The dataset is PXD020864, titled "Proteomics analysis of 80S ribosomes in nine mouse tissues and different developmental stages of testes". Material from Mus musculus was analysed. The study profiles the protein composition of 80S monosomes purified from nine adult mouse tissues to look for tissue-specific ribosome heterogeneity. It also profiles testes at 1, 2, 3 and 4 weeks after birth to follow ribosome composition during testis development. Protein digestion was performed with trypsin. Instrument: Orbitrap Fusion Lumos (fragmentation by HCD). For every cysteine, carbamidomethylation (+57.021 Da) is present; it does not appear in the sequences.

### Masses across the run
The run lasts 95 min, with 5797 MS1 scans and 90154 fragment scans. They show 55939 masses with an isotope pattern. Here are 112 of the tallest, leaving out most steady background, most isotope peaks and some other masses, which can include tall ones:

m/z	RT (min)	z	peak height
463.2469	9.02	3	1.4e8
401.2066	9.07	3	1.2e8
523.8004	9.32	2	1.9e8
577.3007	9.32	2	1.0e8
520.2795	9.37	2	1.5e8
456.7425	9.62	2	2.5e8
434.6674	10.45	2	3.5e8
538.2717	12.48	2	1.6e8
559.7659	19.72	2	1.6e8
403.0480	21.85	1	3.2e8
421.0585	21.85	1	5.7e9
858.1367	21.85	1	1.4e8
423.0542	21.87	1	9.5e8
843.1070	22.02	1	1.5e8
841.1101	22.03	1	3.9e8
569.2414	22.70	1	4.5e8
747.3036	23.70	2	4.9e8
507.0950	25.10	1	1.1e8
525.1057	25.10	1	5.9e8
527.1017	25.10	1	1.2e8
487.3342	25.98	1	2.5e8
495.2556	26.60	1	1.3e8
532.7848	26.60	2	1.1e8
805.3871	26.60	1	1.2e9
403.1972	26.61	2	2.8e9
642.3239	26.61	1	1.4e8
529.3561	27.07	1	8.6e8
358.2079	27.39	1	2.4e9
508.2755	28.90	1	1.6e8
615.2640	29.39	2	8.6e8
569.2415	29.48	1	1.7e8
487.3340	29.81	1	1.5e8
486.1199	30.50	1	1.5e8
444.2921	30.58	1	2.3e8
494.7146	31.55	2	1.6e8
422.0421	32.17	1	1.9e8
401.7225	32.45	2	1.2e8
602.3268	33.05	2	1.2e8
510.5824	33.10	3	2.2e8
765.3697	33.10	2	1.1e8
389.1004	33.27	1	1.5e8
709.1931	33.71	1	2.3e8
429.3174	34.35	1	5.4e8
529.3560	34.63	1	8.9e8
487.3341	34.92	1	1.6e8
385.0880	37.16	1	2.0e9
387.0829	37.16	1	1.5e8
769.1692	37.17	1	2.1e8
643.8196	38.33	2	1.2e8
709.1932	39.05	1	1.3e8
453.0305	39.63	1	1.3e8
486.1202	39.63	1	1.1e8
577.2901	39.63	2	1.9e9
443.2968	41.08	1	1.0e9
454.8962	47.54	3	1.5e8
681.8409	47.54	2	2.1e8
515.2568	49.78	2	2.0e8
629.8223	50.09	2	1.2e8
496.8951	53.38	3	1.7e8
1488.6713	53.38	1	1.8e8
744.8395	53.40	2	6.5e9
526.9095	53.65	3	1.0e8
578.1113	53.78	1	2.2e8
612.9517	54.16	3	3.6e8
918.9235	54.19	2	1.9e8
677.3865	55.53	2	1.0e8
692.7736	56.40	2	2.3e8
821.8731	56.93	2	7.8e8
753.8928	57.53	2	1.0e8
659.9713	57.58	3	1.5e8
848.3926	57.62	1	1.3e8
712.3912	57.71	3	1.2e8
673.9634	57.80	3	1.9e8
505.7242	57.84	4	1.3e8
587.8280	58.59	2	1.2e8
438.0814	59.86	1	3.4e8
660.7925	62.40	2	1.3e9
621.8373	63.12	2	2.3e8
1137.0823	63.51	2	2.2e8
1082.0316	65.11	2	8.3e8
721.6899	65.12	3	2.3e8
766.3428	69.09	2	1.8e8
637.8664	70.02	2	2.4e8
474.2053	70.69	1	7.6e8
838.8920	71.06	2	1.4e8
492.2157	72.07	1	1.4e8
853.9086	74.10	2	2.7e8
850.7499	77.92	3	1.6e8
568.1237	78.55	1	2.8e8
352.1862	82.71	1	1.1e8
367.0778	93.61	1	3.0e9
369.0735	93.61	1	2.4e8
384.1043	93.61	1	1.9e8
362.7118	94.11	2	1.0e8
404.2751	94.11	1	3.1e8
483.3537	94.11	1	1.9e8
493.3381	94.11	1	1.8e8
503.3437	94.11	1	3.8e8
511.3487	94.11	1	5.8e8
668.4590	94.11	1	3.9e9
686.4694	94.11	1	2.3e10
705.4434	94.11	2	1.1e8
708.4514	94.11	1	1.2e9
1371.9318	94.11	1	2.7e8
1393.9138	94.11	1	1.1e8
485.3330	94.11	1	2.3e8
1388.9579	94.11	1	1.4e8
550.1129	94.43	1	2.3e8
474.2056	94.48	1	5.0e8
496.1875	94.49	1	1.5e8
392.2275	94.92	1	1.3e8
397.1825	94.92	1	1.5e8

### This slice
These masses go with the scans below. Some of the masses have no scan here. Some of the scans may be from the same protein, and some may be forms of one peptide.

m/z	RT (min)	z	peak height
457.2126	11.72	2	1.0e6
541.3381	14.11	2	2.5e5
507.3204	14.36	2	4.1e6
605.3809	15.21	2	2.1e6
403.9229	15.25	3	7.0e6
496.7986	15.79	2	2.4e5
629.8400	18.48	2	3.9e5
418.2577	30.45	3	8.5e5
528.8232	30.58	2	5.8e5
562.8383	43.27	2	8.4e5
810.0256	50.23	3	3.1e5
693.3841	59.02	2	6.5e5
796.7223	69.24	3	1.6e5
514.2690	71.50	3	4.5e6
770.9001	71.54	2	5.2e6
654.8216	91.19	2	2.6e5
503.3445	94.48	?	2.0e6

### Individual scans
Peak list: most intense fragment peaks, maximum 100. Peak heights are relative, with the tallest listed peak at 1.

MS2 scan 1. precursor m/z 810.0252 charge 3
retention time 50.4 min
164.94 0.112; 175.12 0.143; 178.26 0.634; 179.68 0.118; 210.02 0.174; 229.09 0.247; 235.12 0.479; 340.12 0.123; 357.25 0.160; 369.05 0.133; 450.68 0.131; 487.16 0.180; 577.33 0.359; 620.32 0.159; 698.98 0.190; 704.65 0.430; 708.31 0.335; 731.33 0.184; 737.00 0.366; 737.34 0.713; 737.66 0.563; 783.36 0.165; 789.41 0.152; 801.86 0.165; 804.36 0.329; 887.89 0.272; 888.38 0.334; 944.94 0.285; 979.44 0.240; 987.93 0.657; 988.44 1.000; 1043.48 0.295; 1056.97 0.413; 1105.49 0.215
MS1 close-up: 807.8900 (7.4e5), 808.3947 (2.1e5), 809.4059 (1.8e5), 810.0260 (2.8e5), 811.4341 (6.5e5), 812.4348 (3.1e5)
Labelled peaks: no assignments
Putative IDs: no reliable match

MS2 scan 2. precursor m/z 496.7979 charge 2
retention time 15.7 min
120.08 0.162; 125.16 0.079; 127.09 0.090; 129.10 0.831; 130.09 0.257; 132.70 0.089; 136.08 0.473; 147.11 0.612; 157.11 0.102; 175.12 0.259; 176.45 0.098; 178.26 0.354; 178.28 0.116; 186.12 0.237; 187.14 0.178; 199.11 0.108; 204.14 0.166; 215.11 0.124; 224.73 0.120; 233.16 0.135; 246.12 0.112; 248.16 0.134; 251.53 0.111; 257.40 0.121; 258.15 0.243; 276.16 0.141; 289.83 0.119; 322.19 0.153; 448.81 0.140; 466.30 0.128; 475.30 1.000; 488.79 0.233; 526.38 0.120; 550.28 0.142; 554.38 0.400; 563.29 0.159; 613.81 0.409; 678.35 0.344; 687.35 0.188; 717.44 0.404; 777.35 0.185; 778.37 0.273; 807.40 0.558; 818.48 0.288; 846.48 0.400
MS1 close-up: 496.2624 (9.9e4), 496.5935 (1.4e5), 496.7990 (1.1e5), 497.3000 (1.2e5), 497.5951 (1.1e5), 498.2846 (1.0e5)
Labelled peaks: 147.11: y1, 276.16: y2, 554.38: b4, 717.44: b5, 846.48: b6, 129.10: y1-H2O, 130.09: y1-NH3, 258.15: y2-H2O, 818.48: y6-H2O, 526.38: a4, 136.08: immonium Y
Putative IDs:
1. RK[+43.0058]LIYEK	0.85
2. something unlisted	0.15
Protein: Large ribosomal subunit protein uL30 (Rpl7, P14148)

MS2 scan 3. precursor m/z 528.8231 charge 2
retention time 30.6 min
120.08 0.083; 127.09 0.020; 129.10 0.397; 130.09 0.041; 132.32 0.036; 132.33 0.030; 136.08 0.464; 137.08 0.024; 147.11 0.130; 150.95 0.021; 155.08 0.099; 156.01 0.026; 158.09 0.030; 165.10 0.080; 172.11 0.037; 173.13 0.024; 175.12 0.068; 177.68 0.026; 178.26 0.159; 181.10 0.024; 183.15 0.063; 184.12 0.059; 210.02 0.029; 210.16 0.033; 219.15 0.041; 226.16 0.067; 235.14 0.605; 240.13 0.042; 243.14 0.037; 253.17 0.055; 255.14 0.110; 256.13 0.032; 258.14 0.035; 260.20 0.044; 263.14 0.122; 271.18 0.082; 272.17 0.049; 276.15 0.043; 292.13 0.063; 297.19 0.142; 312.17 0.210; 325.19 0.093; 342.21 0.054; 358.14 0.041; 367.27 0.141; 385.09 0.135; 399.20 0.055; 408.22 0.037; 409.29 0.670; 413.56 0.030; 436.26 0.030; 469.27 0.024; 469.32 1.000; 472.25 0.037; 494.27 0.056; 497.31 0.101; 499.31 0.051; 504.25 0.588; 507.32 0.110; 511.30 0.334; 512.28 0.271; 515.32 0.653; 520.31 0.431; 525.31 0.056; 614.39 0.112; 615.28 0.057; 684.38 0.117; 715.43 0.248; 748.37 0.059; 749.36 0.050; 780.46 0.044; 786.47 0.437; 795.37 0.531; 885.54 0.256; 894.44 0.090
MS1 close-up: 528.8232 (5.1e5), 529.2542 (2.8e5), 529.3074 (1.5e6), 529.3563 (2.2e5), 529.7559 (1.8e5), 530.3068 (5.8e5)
Labelled peaks: 147.11: y1, 260.20: y2, 515.32: y5, 614.39: y6, 715.43: y7, 786.47: y8, 885.54: y9, 271.18: b2, 342.21: b3, 129.10: y1-H2O, 130.09: y1-NH3, 497.31: y5-H2O, 253.17: b2-H2O, 325.19: b3-NH3, 525.31: b5-NH3, 520.31: precursor-NH3++, 256.13: int PGT
Putative IDs:
1. K[+43.0058]VATVPGTLK	0.75
2. [+43.0058]-KVATVPGTLK	0.15
Positional isomers that this scan does not fully resolve.
Protein: Large ribosomal subunit protein uL30 (Rpl7, P14148)

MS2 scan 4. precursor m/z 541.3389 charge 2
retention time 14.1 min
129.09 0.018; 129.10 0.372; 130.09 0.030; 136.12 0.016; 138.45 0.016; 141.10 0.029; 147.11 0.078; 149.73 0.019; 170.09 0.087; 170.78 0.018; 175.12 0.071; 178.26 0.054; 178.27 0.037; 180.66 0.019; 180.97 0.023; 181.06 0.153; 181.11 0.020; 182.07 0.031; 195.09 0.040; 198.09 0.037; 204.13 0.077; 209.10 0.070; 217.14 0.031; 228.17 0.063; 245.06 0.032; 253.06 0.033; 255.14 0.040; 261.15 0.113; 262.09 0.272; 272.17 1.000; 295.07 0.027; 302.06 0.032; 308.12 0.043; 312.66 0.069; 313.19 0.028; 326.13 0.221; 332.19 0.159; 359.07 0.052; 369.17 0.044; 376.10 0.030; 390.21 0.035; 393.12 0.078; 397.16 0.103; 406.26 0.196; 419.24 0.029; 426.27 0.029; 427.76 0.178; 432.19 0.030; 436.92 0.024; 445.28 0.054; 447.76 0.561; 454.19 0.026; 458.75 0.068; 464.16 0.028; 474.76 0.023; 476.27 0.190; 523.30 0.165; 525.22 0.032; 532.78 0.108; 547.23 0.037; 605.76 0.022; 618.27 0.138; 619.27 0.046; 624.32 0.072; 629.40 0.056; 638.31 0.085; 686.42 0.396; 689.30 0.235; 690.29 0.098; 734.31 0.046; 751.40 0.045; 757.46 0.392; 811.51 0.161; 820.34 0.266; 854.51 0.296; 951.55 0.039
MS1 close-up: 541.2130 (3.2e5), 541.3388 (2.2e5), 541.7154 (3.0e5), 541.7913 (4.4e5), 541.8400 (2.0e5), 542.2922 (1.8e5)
Labelled peaks: 147.11: y1, 629.40: y5, 686.42: y6, 757.46: y7, 854.51: y8, 427.76: y8++, 228.17: b2, 129.10: y1-H2O, 130.09: y1-NH3, 419.24: y8-NH3++
Putative IDs:
1. KVPAGPK[+43.0058]TLK	0.80
2. KVPAGPKTLK[+43.0058]	0.10
Positional isomers that this scan does not fully resolve.
Protein: Large ribosomal subunit protein uL30 (Rpl7, P14148)

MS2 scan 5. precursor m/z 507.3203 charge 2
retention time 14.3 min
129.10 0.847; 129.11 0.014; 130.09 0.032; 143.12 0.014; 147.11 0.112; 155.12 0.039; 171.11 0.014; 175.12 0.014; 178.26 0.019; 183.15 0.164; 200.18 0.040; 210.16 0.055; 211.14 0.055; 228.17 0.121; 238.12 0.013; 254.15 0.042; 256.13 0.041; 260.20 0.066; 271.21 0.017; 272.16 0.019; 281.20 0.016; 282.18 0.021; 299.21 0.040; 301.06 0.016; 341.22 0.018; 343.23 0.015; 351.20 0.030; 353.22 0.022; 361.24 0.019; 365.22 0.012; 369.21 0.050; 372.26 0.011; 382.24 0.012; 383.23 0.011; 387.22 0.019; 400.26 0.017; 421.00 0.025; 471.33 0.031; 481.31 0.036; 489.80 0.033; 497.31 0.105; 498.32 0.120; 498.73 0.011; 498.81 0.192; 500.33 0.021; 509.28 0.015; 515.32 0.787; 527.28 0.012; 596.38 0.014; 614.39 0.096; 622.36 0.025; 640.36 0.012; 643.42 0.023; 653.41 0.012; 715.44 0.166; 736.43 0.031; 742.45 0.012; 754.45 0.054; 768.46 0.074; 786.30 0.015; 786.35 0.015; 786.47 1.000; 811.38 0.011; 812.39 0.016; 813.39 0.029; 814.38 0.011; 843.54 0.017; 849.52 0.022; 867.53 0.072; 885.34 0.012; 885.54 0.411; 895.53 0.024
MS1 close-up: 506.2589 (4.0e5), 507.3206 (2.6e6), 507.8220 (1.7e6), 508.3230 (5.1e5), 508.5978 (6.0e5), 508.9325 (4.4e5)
Labelled peaks: 147.11: y1, 260.20: y2, 361.24: y3, 515.32: y5, 614.39: y6, 715.44: y7, 786.47: y8, 885.54: y9, 228.17: b2, 299.21: b3, 400.26: b4, 596.38: b6, 754.45: b8, 867.53: b9, 129.10: y1-H2O, 130.09: y1-NH3, 343.23: y3-H2O, 497.31: y5-H2O, 768.46: y8-H2O, 210.16: b2-H2O, 211.14: b2-NH3, 281.20: b3-H2O, 282.18: b3-NH3, 382.24: b4-H2O, 383.23: b4-NH3, 481.31: b5-H2O, 736.43: b8-H2O, 369.21: b8-NH3++, 849.52: b9-H2O, 200.18: a2, 271.21: a3, 498.32: precursor-H2O++, 498.81: precursor-NH3++, 143.12: int VA-CO, 171.11: int VA, 238.12: int PGT-H2O, 254.15: int VPG, 256.13: int PGT, 272.16: int VAT
Putative IDs:
1. KVATVPGTLK	0.99
Protein: Large ribosomal subunit protein uL30 (Rpl7, P14148)

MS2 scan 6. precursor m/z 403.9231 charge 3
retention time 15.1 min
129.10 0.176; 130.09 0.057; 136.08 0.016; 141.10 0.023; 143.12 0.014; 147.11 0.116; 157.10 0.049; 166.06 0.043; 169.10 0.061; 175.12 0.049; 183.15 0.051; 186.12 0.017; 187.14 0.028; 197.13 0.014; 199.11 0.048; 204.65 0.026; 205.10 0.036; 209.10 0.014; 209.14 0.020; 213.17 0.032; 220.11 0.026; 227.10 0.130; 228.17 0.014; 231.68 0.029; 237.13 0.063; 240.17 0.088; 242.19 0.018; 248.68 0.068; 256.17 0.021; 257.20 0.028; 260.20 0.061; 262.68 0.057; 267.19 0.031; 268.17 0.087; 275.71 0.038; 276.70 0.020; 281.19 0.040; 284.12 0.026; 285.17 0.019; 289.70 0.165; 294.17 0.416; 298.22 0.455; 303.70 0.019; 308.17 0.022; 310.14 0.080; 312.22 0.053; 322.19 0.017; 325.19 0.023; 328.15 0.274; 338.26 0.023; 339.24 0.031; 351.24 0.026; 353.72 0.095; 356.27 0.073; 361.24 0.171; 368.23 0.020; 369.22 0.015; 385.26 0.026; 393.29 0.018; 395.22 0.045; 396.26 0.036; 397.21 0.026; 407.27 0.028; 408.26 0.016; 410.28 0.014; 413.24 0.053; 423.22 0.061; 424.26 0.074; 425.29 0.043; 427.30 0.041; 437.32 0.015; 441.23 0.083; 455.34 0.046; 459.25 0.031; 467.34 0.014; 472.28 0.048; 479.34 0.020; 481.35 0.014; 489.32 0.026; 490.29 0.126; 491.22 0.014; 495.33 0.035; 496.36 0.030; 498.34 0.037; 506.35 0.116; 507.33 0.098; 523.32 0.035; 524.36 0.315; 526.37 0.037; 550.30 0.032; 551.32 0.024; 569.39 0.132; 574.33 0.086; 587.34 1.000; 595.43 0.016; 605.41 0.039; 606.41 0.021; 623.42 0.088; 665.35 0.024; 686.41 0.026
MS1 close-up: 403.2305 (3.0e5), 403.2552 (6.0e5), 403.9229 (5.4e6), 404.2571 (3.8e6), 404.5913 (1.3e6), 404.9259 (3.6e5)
Labelled peaks: 147.11: y1, 260.20: y2, 361.24: y3, 490.29: y4, 587.34: y5, 294.17: y5++, 686.41: y6, 257.20: b2, 129.10: b2++, 356.27: b3, 524.36: b5, 262.68: b5++, 623.42: b6, 312.22: b6++, 130.09: y1-NH3, 242.19: y2-H2O, 472.28: y4-H2O, 237.13: y4-NH3++, 285.17: y5-H2O++, 240.17: b2-NH3, 338.26: b3-H2O, 339.24: b3-NH3, 506.35: b5-H2O, 507.33: b5-NH3, 605.41: b6-H2O, 303.70: b6-NH3++, 523.32: b10-H2O++, 496.36: a5, 595.43: a6, 141.10: int PA-CO, 169.10: int PA, 197.13: int VP, 199.11: int PE-CO, 227.10: int PE, 228.17: int KV, 268.17: int VPA, 310.14: int PET-H2O, 328.15: int PET, 396.26: int KVPA, 397.21: int AVPE, 441.23: int PETL
Putative IDs:
1. KKVPAVPETLK	0.99
Protein: Large ribosomal subunit protein uL30 (Rpl7, P14148)

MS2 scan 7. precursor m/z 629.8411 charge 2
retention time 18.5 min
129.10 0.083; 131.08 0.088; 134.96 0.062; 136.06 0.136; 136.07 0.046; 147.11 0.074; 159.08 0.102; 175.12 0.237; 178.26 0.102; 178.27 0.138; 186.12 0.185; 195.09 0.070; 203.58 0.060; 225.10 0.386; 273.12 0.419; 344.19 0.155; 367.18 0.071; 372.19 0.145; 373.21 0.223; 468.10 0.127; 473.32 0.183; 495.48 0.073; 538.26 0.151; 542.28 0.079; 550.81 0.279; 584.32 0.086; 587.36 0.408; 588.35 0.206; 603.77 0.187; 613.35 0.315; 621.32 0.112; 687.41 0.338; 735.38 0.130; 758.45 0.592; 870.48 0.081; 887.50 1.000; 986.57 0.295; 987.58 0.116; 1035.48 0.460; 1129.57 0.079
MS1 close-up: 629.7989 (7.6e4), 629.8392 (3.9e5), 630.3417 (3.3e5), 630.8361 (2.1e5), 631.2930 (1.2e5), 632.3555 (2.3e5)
Labelled peaks: 175.12: y1, 473.32: y4, 588.35: y5, 687.41: y6, 758.45: y7, 887.50: y8, 986.57: y9, 550.81: y10++, 159.08: b2, 273.12: b3, 372.19: b4, 131.08: a2, 344.19: a4
Putative IDs:
1. SANVEAVDVAKR	0.99
Protein: Glycine dehydrogenase (decarboxylating), mitochondrial (Gldc, Q91W43)

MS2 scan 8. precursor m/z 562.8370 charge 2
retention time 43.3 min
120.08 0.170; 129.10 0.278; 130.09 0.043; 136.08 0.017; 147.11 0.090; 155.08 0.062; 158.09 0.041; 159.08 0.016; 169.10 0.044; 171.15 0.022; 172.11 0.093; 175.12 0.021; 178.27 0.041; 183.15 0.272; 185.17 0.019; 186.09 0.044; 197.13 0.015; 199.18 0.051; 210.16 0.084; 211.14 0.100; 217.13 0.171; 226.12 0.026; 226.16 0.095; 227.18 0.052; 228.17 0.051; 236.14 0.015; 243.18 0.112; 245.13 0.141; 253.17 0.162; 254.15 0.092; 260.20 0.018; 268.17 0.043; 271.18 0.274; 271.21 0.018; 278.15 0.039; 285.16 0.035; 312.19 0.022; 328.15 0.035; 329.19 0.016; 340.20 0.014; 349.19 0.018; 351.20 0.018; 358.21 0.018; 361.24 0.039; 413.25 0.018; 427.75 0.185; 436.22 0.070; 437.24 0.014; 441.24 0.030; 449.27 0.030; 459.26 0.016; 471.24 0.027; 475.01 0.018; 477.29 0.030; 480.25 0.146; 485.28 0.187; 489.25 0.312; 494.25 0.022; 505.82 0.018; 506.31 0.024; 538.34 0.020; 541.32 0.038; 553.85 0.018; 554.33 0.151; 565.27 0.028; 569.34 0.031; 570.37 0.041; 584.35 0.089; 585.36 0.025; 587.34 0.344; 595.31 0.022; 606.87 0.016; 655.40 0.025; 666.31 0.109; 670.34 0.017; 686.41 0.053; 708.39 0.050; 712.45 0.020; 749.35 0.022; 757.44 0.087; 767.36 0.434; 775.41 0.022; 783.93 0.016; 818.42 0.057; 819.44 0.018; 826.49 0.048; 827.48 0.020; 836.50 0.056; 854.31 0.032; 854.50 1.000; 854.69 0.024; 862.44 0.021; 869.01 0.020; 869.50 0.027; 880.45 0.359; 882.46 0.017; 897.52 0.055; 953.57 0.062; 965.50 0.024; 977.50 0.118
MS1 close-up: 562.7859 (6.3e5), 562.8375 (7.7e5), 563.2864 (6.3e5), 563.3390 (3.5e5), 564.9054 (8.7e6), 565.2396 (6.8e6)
Relative to scan 6, the neutral mass is about 85.09 Da lighter. Recurring here: scan 6's y1, y2, y3, y5 and y6. Moved by the same mass: that scan's b3 to 271.18 (b2 here), b6 to 538.34 (b5 here).
Labelled peaks: 147.11: y1, 260.20: y2, 361.24: y3, 587.34: y5, 686.41: y6, 757.44: y7, 854.50: y8, 427.75: y8++, 953.57: y9, 477.29: y9++, 271.18: b2, 538.34: b5, 129.10: y1-H2O, 130.09: y1-NH3, 569.34: y5-H2O, 253.17: b2-H2O, 254.15: b2-NH3, 351.20: b3-NH3, 243.18: a2, 554.33: precursor-NH3++, 268.17: int VPA, 328.15: int PET, 595.31: int PAVPET
Putative IDs:
1. K[+43.0058]VPAVPETLK	0.70
2. [+43.0058]-KVPAVPETLK	0.20
Positional isomers that this scan does not fully resolve.
Protein: Large ribosomal subunit protein uL30 (Rpl7, P14148)

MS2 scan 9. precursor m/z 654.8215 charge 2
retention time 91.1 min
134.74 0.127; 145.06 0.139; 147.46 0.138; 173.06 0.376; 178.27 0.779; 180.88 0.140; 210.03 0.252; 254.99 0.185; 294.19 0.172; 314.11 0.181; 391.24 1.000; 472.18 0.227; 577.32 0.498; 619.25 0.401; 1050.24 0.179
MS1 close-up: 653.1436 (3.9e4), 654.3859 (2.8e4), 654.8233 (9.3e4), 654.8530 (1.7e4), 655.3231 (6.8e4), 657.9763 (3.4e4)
Labelled peaks: 294.19: y2, 391.24: y3, 577.32: y4, 173.06: b1, 472.18: b4, 619.25: b5, 145.06: a1
Putative IDs:
1. [+43.0058]-EANNFLWPFK	0.90
Protein: Large ribosomal subunit protein uL30 (Rpl7, P14148)

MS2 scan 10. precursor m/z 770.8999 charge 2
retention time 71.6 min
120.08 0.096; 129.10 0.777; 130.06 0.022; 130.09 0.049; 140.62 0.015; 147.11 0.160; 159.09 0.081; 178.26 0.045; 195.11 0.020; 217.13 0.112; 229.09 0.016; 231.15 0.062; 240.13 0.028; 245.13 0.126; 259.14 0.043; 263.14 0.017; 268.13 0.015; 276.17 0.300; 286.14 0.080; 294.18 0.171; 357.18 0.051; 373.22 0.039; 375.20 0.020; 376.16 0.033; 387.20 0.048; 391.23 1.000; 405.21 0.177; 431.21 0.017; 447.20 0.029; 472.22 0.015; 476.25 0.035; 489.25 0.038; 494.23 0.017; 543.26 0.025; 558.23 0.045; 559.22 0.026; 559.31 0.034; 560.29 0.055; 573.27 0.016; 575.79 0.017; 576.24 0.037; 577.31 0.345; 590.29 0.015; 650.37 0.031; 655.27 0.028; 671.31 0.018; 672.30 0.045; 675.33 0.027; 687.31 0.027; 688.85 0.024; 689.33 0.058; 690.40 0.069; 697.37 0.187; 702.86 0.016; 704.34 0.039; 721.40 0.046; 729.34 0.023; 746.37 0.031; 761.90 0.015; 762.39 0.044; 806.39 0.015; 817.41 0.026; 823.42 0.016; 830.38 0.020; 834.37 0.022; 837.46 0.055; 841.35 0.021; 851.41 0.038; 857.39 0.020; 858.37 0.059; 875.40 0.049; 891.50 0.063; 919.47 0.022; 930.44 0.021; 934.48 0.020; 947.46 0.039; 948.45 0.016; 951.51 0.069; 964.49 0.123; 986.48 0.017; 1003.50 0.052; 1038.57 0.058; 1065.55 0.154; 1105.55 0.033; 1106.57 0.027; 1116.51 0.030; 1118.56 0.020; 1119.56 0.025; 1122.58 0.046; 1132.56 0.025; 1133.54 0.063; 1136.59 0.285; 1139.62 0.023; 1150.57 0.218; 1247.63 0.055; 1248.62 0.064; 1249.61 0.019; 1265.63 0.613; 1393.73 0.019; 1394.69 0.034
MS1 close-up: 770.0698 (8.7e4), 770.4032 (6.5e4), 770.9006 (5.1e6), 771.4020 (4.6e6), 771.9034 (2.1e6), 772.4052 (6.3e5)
Relative to scan 9, the neutral mass is about 232.16 Da heavier. The peaks in common include that scan's y2, y3 and y4. Moved by the same mass: scan 9's b1 to 405.21 (b3 here), b4 to 704.34 (b6 here), b5 to 851.41 (b7 here).
Labelled peaks: 147.11: y1, 294.18: y2, 391.23: y3, 577.31: y4, 690.40: y5, 837.46: y6, 951.51: y7, 1065.55: y8, 1136.59: y9, 1265.63: y10, 1393.73: y11, 697.37: y11++, 276.17: b2, 405.21: b3, 476.25: b4, 590.29: b5, 704.34: b6, 851.41: b7, 964.49: b8, 1150.57: b9, 575.79: b9++, 1247.63: b10, 1394.69: b11, 129.10: y1-H2O, 130.09: y1-NH3, 373.22: y3-H2O, 559.31: y4-H2O, 560.29: y4-NH3, 934.48: y7-NH3, 1119.56: y9-NH3, 259.14: b2-NH3, 387.20: b3-H2O, 573.27: b5-NH3, 687.31: b6-NH3, 834.37: b7-NH3, 947.46: b8-NH3, 1132.56: b9-H2O, 1133.54: b9-NH3, 689.33: b11-NH3++, 1122.58: a9, 761.90: precursor-H2O++, 762.39: precursor-NH3++, 217.13: int PF-CO, 229.09: int NN, 245.13: int PF, 375.20: int NFL, 376.16: int NNF, 447.20: int ANNF, 489.25: int NNFL, 120.08: immonium F, 159.09: immonium W
Putative IDs:
1. FKEANNFLWPFK	0.99
Protein: Large ribosomal subunit protein uL30 (Rpl7, P14148)

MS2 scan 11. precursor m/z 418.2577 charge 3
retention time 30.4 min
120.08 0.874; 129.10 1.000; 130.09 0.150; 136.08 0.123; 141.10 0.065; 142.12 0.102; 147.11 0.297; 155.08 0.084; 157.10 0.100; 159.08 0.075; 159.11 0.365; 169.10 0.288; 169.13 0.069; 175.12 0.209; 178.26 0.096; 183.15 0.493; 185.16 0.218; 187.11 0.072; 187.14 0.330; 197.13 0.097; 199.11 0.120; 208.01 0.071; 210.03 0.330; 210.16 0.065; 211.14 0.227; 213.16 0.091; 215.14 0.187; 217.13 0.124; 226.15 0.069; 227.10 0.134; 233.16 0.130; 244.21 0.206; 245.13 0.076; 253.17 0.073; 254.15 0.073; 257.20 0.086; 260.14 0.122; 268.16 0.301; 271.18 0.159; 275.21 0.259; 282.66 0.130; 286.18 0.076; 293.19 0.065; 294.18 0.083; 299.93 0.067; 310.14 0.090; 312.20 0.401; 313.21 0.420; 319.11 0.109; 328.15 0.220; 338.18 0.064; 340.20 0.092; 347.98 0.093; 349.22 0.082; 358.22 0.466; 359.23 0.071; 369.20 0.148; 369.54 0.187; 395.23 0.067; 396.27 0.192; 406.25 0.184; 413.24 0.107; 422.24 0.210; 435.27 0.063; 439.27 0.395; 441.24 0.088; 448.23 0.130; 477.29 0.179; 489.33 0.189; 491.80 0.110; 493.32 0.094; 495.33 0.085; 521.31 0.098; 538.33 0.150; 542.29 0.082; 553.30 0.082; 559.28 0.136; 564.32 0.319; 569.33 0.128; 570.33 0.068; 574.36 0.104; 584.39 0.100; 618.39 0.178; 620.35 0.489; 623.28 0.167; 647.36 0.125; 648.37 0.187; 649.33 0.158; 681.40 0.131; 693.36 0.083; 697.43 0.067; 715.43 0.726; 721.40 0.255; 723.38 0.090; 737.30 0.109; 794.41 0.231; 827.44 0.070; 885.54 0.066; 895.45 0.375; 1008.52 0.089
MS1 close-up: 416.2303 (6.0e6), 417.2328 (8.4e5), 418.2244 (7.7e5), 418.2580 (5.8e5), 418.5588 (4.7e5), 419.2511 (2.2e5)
Labelled peaks: 147.11: y1, 275.21: y2, 489.33: y4, 618.39: y5, 715.43: y6, 358.22: y6++, 885.54: y8, 491.80: y9++, 271.18: b2, 439.27: b4, 538.33: b5, 129.10: y1-H2O, 130.09: y1-NH3, 257.20: y2-H2O, 697.43: y6-H2O, 349.22: y6-H2O++, 253.17: b2-H2O, 254.15: b2-NH3, 422.24: b4-NH3, 521.31: b5-NH3, 268.16: int VPA, 310.14: int PET-H2O, 328.15: int PET, 569.33: int PETLK
Putative IDs:
1. [+43.0058]-KVPAVPETLKK	0.80
2. something unlisted	0.20
Protein: Large ribosomal subunit protein uL30 (Rpl7, P14148), if the peptide is right

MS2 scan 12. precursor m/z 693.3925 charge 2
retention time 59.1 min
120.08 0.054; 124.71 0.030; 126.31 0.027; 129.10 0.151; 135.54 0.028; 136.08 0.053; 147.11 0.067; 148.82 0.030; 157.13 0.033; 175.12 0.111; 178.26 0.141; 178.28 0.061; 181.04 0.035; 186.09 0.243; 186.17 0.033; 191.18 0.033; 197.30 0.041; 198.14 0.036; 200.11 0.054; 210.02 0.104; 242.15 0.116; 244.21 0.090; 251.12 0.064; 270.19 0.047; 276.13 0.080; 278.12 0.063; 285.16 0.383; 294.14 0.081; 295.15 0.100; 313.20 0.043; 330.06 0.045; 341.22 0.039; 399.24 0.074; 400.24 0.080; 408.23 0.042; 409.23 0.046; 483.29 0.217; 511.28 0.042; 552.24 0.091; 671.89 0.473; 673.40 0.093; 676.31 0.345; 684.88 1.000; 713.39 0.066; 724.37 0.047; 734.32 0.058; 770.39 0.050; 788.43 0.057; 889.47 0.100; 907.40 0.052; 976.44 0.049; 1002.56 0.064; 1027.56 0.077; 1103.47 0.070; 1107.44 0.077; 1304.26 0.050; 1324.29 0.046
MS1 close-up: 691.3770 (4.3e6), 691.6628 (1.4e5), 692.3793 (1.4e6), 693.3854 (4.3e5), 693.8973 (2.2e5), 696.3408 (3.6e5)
Labelled peaks: 175.12: y1, 673.40: y6, 788.43: y7, 889.47: y8, 1002.56: y9, 200.11: b1, 313.20: b2, 713.39: b6, 1027.56: b9, 684.88: precursor-NH3++
Putative IDs:
1. [+43.0058]-RIALTDNSLIAR	0.70
2. something unlisted	0.30
Protein: Large ribosomal subunit protein uL30 (Rpl7, P14148), if the peptide is right

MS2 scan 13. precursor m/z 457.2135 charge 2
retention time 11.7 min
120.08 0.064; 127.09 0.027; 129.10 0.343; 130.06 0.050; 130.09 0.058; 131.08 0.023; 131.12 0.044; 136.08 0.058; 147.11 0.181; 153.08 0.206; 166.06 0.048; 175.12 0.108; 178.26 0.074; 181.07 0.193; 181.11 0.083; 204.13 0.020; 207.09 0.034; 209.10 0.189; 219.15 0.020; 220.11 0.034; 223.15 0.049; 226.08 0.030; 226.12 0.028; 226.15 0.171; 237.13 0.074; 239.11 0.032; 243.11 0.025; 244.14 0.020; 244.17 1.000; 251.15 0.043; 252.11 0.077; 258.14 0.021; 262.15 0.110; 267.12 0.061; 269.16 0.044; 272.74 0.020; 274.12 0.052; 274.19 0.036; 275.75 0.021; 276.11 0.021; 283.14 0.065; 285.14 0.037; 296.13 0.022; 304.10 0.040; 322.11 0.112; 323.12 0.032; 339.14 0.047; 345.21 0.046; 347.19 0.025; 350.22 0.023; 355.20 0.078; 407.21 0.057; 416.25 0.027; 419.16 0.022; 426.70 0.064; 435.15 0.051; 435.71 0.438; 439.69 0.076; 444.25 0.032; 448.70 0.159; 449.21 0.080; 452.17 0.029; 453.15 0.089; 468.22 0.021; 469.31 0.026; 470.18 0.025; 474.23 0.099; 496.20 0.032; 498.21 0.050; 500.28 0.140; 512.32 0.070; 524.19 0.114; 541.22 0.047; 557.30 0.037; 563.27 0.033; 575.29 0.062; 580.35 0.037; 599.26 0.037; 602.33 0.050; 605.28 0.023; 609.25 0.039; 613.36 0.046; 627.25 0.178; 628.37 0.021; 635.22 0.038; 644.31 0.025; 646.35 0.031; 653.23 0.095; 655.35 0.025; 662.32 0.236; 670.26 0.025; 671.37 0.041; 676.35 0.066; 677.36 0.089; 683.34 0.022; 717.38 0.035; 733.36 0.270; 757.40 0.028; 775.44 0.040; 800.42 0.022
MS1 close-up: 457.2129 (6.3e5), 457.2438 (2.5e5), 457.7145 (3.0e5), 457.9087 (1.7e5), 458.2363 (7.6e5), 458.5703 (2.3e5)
Labelled peaks: 147.11: y1, 244.17: y2, 444.25: y4, 575.29: y5, 662.32: y6, 733.36: y7, 181.07: b1, 252.11: b2, 339.14: b3, 470.18: b4, 541.22: b5, 670.26: b6, 129.10: y1-H2O, 130.09: y1-NH3, 226.15: y2-H2O, 355.20: y3-H2O, 644.31: y6-H2O, 452.17: b4-H2O, 153.08: a1, 448.70: precursor-NH3++, 419.16: int SMAE
Putative IDs:
1. [+43.0058]-HASMAEPK	0.85
2. something unlisted	0.15
Protein: Beta-2-microglobulin (B2m, P01887)

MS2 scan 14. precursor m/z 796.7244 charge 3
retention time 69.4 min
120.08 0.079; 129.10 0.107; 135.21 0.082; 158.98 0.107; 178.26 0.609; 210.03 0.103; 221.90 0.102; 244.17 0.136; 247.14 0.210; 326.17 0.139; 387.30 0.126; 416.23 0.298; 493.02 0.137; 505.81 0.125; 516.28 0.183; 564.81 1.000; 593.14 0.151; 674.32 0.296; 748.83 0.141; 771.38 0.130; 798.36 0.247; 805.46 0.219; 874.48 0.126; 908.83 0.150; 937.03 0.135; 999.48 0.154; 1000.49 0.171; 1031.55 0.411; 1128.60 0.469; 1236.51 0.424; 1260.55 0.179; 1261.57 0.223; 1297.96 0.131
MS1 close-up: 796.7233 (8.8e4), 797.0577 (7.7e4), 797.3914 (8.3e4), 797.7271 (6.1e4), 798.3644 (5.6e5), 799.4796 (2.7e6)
Labelled peaks: 416.23: y4, 805.46: y7, 1031.55: y9, 516.28: y9++, 1128.60: y10, 564.81: y10++, 674.32: b6, 771.38: b7, 999.48: b9, 1260.55: b11, 1000.49: b9 M+1
Putative IDs:
1. KGLEMDPIDCTPPEYILPGSR	0.90
Protein: Clustered mitochondria protein homolog (Cluh, Q5SW19)

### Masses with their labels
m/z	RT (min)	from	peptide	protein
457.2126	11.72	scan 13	[+43.0058]-HASMAEPK	B2m
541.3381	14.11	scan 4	KVPAGPK[+43.0058]TLK (site uncertain)	Rpl7
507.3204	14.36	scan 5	KVATVPGTLK	Rpl7
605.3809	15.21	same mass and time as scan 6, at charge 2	KKVPAVPETLK	Rpl7
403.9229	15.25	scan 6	KKVPAVPETLK	Rpl7
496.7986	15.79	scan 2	RK[+43.0058]LIYEK	Rpl7
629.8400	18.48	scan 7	SANVEAVDVAKR	Gldc
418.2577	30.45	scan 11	[+43.0058]-KVPAVPETLKK (uncertain)	Rpl7, if the peptide is right
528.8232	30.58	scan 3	K[+43.0058]VATVPGTLK (site uncertain)	Rpl7
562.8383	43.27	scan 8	K[+43.0058]VPAVPETLK (site uncertain)	Rpl7
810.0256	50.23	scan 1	not assigned	-
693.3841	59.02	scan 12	[+43.0058]-RIALTDNSLIAR (uncertain)	Rpl7, if the peptide is right
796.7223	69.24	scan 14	KGLEMDPIDCTPPEYILPGSR	Cluh
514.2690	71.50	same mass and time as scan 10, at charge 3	FKEANNFLWPFK	Rpl7
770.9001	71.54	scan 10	FKEANNFLWPFK	Rpl7
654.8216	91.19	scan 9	[+43.0058]-EANNFLWPFK	Rpl7
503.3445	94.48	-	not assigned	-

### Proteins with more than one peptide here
- Scans 2, 3, 4, 5, 6, 8, 9 and 10: 7 peptides of Large ribosomal subunit protein uL30 (Rpl7, P14148). These scans cover residues 10-19, 21-41, 69-75 and 223-234 of its 270 residues. Scans 11 and 12 may belong here too.